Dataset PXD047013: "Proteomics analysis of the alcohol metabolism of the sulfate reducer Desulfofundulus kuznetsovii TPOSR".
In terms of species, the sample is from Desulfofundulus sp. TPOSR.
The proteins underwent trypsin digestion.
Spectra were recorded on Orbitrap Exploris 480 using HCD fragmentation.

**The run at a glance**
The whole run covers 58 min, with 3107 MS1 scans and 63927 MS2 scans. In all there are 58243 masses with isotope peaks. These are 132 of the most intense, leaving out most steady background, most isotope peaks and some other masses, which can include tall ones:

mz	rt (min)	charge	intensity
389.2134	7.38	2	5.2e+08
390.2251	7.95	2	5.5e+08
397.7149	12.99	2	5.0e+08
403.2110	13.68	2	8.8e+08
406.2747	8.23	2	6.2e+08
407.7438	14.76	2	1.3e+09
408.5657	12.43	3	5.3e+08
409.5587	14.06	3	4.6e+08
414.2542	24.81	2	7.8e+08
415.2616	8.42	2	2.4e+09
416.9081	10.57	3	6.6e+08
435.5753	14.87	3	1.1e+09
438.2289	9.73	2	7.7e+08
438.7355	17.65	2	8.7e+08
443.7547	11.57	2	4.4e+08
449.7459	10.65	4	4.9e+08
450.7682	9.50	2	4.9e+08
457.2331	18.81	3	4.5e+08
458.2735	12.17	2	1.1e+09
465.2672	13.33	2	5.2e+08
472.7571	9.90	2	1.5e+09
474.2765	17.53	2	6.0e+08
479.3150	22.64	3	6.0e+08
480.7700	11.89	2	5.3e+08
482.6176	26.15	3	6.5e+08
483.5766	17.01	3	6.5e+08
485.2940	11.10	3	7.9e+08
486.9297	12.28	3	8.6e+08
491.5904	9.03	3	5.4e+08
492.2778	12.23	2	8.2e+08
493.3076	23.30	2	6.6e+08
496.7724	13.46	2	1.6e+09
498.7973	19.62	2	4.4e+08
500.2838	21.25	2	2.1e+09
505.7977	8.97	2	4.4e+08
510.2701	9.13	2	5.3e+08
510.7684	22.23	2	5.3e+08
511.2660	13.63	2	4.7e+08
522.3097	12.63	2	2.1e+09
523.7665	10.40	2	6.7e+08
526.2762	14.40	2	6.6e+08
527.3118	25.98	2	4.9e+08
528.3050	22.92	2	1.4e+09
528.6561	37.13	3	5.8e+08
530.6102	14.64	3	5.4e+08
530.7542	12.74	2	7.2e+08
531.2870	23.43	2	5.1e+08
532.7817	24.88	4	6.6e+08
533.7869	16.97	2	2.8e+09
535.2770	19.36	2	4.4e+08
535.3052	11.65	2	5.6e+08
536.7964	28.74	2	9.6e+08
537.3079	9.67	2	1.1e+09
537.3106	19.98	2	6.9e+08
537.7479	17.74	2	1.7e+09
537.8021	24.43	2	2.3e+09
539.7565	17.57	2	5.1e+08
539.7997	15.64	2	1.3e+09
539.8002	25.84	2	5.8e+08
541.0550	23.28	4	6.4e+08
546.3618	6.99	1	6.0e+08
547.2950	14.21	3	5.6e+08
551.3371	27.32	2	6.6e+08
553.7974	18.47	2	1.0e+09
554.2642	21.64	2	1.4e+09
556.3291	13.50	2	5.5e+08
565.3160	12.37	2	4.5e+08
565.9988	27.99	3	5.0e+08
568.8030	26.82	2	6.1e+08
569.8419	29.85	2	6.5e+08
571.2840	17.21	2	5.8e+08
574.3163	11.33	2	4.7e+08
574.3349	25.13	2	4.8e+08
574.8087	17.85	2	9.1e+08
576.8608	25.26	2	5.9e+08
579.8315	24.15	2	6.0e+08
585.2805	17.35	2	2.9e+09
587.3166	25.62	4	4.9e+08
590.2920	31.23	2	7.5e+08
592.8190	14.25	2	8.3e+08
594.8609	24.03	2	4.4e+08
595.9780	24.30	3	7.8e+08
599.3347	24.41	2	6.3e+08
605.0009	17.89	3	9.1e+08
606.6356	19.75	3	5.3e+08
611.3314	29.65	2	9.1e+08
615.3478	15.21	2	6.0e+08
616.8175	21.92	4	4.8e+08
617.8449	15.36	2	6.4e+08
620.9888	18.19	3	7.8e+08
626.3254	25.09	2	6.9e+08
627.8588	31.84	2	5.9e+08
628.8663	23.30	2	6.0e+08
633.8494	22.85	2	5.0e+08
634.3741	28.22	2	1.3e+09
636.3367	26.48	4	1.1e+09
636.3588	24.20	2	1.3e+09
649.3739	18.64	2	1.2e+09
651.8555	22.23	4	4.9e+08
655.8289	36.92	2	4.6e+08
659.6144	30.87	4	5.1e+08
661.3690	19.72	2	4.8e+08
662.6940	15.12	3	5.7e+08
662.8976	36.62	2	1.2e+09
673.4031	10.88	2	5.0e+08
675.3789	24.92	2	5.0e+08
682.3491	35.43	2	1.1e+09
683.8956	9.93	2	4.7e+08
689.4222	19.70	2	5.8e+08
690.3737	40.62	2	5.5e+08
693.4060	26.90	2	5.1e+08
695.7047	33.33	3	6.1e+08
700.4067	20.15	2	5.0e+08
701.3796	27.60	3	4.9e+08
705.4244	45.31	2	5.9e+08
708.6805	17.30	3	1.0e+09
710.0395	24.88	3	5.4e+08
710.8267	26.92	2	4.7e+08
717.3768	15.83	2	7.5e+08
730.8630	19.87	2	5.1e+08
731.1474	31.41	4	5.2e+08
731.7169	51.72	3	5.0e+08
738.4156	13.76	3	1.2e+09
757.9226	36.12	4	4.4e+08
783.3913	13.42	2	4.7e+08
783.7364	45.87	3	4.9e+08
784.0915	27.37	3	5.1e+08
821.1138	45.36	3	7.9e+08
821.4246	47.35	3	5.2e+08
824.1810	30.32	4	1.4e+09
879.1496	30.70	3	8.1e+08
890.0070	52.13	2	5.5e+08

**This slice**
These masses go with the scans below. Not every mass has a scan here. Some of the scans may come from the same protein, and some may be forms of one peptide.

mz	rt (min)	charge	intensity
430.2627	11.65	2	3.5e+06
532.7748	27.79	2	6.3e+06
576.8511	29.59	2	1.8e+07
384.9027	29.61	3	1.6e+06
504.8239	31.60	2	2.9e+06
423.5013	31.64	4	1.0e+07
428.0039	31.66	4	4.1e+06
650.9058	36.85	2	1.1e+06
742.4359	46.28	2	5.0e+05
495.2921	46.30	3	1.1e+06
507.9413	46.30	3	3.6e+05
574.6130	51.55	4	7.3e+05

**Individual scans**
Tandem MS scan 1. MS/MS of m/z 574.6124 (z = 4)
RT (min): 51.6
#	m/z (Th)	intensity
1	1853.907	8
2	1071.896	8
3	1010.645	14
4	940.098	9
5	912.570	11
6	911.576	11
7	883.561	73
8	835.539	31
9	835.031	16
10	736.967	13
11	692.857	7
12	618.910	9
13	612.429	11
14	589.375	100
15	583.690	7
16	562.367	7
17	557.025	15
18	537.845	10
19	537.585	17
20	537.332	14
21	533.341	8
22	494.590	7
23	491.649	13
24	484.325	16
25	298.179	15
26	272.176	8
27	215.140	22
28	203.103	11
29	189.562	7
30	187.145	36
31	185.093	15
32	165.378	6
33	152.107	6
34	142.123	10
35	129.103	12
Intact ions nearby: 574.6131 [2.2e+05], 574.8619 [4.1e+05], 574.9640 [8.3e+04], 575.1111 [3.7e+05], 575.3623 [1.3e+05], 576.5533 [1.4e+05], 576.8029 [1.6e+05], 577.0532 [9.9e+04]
Annotated peaks:
y2	272.176
y4	484.325
y5	612.429
y8	911.576
y9	1010.645
y10^2+	562.367
y11^2+	618.910
y13^2+	736.967
y13^3+	491.649
y15^2+	835.031
y15^3+	557.025
y16^2+	883.561
y16^3+	589.375
y17^2+	940.098
b2	215.140
b3-H2O	298.179
a2	187.145
int(TT-H2O)	185.093
int(TT)	203.103
y15^2+ 13C	835.539
Best hit: LTTTLPPVHVIIVGLEKLVPR
Certainty: 0.99
Source protein: Iron-sulfur cluster-binding protein (SAMN02745219_00336, A0A1M6B7J8, Desulfofundulus thermosubterraneus)

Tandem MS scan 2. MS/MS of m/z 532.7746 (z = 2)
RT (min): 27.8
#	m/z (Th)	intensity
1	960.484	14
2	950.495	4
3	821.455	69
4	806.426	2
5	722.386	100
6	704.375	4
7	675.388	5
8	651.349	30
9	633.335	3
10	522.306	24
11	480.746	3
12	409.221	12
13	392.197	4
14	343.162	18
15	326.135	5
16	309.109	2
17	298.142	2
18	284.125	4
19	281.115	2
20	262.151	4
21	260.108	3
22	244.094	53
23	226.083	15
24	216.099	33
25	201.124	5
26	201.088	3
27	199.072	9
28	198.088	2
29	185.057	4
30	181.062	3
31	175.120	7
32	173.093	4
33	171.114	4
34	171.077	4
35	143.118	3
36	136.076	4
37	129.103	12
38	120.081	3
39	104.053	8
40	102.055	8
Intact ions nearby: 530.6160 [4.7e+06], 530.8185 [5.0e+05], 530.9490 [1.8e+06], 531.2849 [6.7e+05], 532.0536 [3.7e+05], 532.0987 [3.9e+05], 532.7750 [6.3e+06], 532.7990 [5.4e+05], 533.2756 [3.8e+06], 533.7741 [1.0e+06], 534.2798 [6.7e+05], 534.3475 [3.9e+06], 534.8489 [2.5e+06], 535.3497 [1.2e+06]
Annotated peaks:
y1	175.120
y2	262.151
y3	409.221
y4	522.306
y5	651.349
y6	722.386
y7	821.455
y8	950.495
b2	244.094
b3	343.162
y3-NH3	392.197
y5-H2O	633.335
y6-H2O	704.375
b2-H2O	226.083
b3-NH3	326.135
a2	216.099
int(VA-CO)	143.118
int(VA)	171.114
int(AE-CO)	173.093
int(AE)	201.088
E immonium	102.055
F immonium	120.081
Best hit: NEVAEIFSR
Certainty: 0.99
Source protein: Iron-sulfur cluster-binding protein (SAMN02745219_00336, A0A1M6B7J8, Desulfofundulus thermosubterraneus)

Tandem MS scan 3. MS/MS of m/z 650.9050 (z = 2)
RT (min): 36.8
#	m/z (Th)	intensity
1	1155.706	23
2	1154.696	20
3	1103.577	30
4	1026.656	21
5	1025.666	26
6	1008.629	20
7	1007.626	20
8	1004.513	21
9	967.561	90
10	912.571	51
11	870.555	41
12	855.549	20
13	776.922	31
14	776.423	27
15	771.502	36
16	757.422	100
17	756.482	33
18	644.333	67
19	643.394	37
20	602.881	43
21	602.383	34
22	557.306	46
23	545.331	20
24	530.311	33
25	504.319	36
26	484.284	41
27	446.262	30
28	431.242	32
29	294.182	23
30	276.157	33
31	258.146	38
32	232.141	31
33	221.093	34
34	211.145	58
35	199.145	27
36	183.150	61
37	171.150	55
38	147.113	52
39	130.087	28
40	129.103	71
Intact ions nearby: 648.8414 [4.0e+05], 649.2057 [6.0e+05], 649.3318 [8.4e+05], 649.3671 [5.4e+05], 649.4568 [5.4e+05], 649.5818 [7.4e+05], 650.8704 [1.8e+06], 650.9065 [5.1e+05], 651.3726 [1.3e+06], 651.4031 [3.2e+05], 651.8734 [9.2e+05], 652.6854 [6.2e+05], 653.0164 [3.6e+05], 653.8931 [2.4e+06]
Annotated peaks:
y1	147.113
y2	276.157
y4	446.262
y5	545.331
y7	771.502
y9	1007.626
y9^2+	504.319
y11^2+	602.383
b3	294.182
b4	431.242
b5	530.311
b6	643.394
b7	756.482
b8	855.549
b9	912.571
b10	1025.666
b11	1154.696
y1-H2O	129.103
y1-NH3	130.087
y2-H2O	258.146
y11^2+ 13C	602.881
y9 13C	1008.629
b11 13C	1155.706
Best hit: PPVHVIIVGLEK
Certainty: 0.99
Source protein: Iron-sulfur cluster-binding protein (SAMN02745219_00336, A0A1M6B7J8, Desulfofundulus thermosubterraneus)

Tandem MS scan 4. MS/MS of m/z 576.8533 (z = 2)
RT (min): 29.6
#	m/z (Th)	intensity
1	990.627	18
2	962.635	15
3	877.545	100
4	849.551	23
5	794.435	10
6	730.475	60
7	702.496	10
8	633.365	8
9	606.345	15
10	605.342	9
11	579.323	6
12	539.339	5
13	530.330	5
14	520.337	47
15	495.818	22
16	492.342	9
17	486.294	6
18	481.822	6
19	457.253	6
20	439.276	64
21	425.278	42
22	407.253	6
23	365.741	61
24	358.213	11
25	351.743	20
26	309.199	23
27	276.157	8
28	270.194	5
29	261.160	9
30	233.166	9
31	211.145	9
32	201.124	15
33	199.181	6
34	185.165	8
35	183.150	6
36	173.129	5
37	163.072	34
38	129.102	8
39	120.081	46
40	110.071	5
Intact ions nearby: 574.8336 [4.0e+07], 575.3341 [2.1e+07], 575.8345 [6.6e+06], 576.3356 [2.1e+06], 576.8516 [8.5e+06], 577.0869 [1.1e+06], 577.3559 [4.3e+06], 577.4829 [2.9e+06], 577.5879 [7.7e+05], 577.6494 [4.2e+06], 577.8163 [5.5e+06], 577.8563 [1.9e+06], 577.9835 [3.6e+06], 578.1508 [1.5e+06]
Annotated peaks:
y2	163.072
y3	276.157
y6	633.365
b2	270.194
b3	407.253
b4	520.337
b5^2+	309.199
b6	730.475
b6^2+	365.741
b7	877.545
b7^2+	439.276
b8	990.627
b8^2+	495.818
b9^2+	539.339
b9-H2O^2+	530.330
a4	492.342
a7	849.551
a8	962.635
int(LS-CO)	173.129
int(LP-CO)	183.150
int(LS)	201.124
int(LP)	211.145
int(LF-CO)	233.166
int(LF)	261.160
int(PLF)	358.213
H immonium	110.071
F immonium	120.081
Best hit: IRHLPLFLSG
Certainty: 0.99
Source protein: Iron-sulfur cluster-binding protein (SAMN02745219_00336, A0A1M6B7J8, Desulfofundulus thermosubterraneus)

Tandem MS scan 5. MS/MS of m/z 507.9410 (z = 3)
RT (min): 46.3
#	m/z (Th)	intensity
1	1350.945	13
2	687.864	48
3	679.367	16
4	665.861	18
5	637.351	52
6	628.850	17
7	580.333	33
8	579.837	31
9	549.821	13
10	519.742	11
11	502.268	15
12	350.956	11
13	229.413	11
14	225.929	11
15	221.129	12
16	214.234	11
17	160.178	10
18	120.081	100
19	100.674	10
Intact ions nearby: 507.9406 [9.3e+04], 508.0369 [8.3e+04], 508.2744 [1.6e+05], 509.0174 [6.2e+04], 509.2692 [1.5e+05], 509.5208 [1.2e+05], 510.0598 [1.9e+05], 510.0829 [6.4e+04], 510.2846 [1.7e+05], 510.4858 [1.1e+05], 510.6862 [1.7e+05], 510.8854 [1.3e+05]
Annotated peaks: no assignments
Best hit: unassigned

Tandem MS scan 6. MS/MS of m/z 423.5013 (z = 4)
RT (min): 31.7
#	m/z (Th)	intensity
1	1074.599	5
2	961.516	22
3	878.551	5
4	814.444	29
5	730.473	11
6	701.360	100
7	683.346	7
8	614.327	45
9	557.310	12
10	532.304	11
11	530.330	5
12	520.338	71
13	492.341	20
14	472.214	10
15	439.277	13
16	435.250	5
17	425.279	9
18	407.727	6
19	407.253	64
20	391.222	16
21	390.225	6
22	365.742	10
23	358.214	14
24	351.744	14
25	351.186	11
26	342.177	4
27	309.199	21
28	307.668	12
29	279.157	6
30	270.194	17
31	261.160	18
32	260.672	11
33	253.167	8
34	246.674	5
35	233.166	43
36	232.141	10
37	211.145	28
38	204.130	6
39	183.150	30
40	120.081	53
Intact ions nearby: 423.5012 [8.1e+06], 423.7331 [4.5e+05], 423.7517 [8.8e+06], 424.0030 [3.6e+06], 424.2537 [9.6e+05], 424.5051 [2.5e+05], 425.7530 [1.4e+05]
Compared with scan 4, this peptide measures about 538.28 Da heavier. Shared peaks include scan 4's b2, b3, b4, b5^2+, b6, b6^2+ and b7^2+. Moved by the same mass: scan 4's y2 to 701.360 (y7 here), y3 to 814.444 (y8 here).
Annotated peaks:
y2	232.141
y5	557.310
y5^2+	279.157
y6	614.327
y6^2+	307.668
y7	701.360
y7^2+	351.186
y8	814.444
y8^2+	407.727
y9	961.516
y10	1074.599
b2	270.194
b3	407.253
b3^2+	204.130
b4	520.338
b4^2+	260.672
b5^2+	309.199
b6	730.473
b6^2+	365.742
b7^2+	439.277
y7-H2O	683.346
y7-H2O^2+	342.177
b2-NH3	253.167
b3-NH3	390.225
b9-H2O^2+	530.330
a4	492.341
int(LP-CO)	183.150
int(LP)	211.145
int(LF-CO)	233.166
int(LF)	261.160
int(PLF)	358.214
F immonium	120.081
Best hit: IRHLPLFLSGLT(-h2o)EGR
Certainty: 0.60
Other candidates: IRHLPLFLSGLTE(-h2o)GR, 0.30
Source protein: Iron-sulfur cluster-binding protein (SAMN02745219_00336, A0A1M6B7J8, Desulfofundulus thermosubterraneus)

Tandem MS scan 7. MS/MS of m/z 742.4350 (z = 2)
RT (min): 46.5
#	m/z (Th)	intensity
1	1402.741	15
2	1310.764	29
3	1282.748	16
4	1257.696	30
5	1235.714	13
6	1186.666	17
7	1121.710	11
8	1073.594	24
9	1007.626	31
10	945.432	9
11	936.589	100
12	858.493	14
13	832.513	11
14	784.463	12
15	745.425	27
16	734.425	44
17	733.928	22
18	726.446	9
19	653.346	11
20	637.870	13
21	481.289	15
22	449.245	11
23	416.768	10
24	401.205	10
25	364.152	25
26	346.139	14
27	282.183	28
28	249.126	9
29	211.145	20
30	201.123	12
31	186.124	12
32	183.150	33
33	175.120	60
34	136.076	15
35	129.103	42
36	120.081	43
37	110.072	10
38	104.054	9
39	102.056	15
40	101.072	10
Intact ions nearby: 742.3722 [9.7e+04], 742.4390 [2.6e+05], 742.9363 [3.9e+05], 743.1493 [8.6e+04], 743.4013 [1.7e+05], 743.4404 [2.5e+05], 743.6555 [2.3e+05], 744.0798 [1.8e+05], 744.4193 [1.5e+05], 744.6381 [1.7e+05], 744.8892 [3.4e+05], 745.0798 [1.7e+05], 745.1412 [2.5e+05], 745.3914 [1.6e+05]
Annotated peaks:
y1	175.120
y6	726.446
y8	936.589
y9	1007.626
y11	1235.714
b2	249.126
b3	364.152
b3-H2O	346.139
p-NH3^2+	733.928
int(IAP)	282.183
int(TDIA)	401.205
E immonium	102.056
F immonium	120.081
Best hit: FTDIAPILEVLPR
Certainty: 0.99
Source protein: Iron-sulfur cluster-binding protein (SAMN02745219_00336, A0A1M6B7J8, Desulfofundulus thermosubterraneus)

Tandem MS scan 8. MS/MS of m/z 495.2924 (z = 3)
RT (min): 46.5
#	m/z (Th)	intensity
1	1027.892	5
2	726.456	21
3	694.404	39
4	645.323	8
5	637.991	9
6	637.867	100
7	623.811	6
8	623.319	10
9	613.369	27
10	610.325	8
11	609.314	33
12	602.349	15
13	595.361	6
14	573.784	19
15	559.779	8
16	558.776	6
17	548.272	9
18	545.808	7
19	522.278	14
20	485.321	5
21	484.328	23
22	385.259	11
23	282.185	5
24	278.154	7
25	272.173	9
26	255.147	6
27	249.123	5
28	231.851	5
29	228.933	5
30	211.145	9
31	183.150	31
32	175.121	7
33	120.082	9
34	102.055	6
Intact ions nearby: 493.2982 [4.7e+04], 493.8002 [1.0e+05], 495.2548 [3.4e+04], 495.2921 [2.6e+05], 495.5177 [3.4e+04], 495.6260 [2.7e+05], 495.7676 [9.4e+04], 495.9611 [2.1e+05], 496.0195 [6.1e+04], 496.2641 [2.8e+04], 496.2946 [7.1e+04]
Same neutral mass as scan 7, in a different charge state and at about the same time. The peaks in common include scan 7's b2, y1 and y6.
Annotated peaks:
y1	175.121
y2	272.173
y3	385.259
y4	484.328
y5	613.369
y6	726.456
b2	249.123
b5	548.272
b6	645.323
y2-NH3	255.147
y5-H2O	595.361
int(IAP)	282.185
E immonium	102.055
F immonium	120.082
Best hit: FTDIAPILEVLPR
Certainty: 0.99
Source protein: Iron-sulfur cluster-binding protein (SAMN02745219_00336, A0A1M6B7J8, Desulfofundulus thermosubterraneus)

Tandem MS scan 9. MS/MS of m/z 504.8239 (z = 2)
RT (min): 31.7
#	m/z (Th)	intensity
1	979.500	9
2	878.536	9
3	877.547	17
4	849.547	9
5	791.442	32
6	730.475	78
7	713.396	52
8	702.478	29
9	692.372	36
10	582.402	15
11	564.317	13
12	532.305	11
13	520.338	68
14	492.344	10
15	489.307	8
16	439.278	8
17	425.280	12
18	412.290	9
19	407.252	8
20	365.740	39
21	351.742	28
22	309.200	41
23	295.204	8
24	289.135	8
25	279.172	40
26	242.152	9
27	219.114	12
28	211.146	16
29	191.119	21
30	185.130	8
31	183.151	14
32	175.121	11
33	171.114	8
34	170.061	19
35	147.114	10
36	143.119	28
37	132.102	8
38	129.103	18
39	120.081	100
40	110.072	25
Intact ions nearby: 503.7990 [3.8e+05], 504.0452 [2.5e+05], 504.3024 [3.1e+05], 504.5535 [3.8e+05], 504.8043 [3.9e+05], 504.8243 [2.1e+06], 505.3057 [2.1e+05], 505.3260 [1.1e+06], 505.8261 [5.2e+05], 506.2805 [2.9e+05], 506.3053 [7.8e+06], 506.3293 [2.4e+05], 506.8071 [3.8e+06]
Relative to scan 4, the neutral mass is about 144.06 Da lighter. The peaks in common include that scan's b3, b4, b5^2+, b6, b6^2+, b7 and b7^2+. Shifted by that mass: that scan's y3 to 132.102 (y1 here), y6 to 489.307 (y4 here).
Annotated peaks:
y1	132.102
y2	279.172
y4	489.307
b3	407.252
b4	520.338
b5^2+	309.200
b6	730.475
b6^2+	365.740
b7	877.547
b7^2+	439.278
y7-NH3	878.536
a4	492.344
a6	702.478
a7	849.547
int(LP-CO)	183.151
int(LP)	211.146
H immonium	110.072
F immonium	120.081
Best hit: IRHLPLFL
Certainty: 0.95
Source protein: Iron-sulfur cluster-binding protein (SAMN02745219_00336, A0A1M6B7J8, Desulfofundulus thermosubterraneus)

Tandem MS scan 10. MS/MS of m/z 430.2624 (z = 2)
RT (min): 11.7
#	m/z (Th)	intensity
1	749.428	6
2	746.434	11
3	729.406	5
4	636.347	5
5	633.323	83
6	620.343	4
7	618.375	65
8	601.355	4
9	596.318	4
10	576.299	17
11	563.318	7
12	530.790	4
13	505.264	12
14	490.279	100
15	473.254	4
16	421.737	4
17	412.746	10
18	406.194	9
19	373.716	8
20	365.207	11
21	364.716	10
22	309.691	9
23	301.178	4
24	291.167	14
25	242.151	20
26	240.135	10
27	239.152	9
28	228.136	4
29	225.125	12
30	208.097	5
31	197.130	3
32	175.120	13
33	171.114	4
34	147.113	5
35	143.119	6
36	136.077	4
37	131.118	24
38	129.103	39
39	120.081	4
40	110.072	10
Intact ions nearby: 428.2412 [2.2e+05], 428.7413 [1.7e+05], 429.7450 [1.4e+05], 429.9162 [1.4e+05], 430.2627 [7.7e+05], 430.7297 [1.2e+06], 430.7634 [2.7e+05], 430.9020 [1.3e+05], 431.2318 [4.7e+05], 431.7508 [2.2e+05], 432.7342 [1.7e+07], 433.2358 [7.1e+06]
Annotated peaks:
y1	175.120
y4	490.279
y5	618.375
y5^2+	309.691
y6	746.434
y6^2+	373.716
b2	242.151
y4-NH3	473.254
y5-NH3^2+	301.178
y6-NH3	729.406
y6-NH3^2+	365.207
b2-NH3	225.125
F immonium	120.081
Best hit: LQKPFAR
Certainty: 0.75
Other candidates: another sequence or form, 0.25
Source protein: Iron-sulfur cluster-binding protein (SAMN02745219_00336, A0A1M6B7J8, Desulfofundulus thermosubterraneus), if the peptide is right

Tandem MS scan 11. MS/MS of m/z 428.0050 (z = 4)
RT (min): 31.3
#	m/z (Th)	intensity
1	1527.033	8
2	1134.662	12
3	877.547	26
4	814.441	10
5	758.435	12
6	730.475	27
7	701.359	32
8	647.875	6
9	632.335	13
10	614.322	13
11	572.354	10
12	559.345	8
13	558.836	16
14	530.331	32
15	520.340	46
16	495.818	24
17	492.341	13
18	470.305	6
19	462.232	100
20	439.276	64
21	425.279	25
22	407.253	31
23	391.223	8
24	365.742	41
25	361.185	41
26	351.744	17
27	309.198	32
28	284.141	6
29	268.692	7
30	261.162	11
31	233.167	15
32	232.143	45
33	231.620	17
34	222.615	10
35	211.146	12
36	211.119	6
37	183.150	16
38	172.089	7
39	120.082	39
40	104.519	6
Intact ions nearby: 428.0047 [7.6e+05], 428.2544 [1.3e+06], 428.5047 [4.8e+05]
Relative to scan 4, this peptide measures about 556.30 Da heavier. Shared peaks include that scan's b3, b4, b5^2+, b6, b6^2+, b7, b7^2+ and b8^2+.
Annotated peaks:
y2	232.143
y3	361.185
y4	462.232
y4^2+	231.620
y6	632.335
b3	407.253
b4	520.340
b5^2+	309.198
b6	730.475
b6^2+	365.742
b7	877.547
b7^2+	439.276
b8^2+	495.818
y3-H2O^2+	172.089
y4-H2O^2+	222.615
y6-H2O	614.322
y7-H2O	701.359
y8-H2O	814.441
b9-H2O^2+	530.331
b10-H2O^2+	558.836
a4	492.341
int(LP-CO)	183.150
int(LP)	211.146
int(LF-CO)	233.167
int(LF)	261.162
F immonium	120.082
Best hit: IRHLPLFLSGLTEGR
Certainty: 0.99
Source protein: Iron-sulfur cluster-binding protein (SAMN02745219_00336, A0A1M6B7J8, Desulfofundulus thermosubterraneus)

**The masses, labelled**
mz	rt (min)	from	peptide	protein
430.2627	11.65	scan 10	LQKPFAR (uncertain)	Iron-sulfur cluster-binding protein (A0A1M6B7J8), if the peptide is right
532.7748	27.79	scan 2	NEVAEIFSR	Iron-sulfur cluster-binding protein (A0A1M6B7J8)
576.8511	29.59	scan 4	IRHLPLFLSG	Iron-sulfur cluster-binding protein (A0A1M6B7J8)
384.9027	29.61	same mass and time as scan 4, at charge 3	IRHLPLFLSG	Iron-sulfur cluster-binding protein (A0A1M6B7J8)
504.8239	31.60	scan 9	IRHLPLFL	Iron-sulfur cluster-binding protein (A0A1M6B7J8)
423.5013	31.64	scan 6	IRHLPLFLSGLT(-h2o)EGR (site uncertain)	Iron-sulfur cluster-binding protein (A0A1M6B7J8)
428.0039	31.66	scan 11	IRHLPLFLSGLTEGR	Iron-sulfur cluster-binding protein (A0A1M6B7J8)
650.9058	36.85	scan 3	PPVHVIIVGLEK	Iron-sulfur cluster-binding protein (A0A1M6B7J8)
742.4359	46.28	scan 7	FTDIAPILEVLPR	Iron-sulfur cluster-binding protein (A0A1M6B7J8)
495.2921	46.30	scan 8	FTDIAPILEVLPR	Iron-sulfur cluster-binding protein (A0A1M6B7J8)
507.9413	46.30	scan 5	not assigned	-
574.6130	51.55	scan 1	LTTTLPPVHVIIVGLEKLVPR	Iron-sulfur cluster-binding protein (A0A1M6B7J8)

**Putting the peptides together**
- Scans 1, 2, 3, 4, 6, 7, 8, 9 and 11: 7 peptides of Iron-sulfur cluster-binding protein (SAMN02745219_00336, A0A1M6B7J8, Desulfofundulus thermosubterraneus). These scans cover residues 158-166, 222-255 and 432-446 of its 718 residues. Scan 10 may belong here too.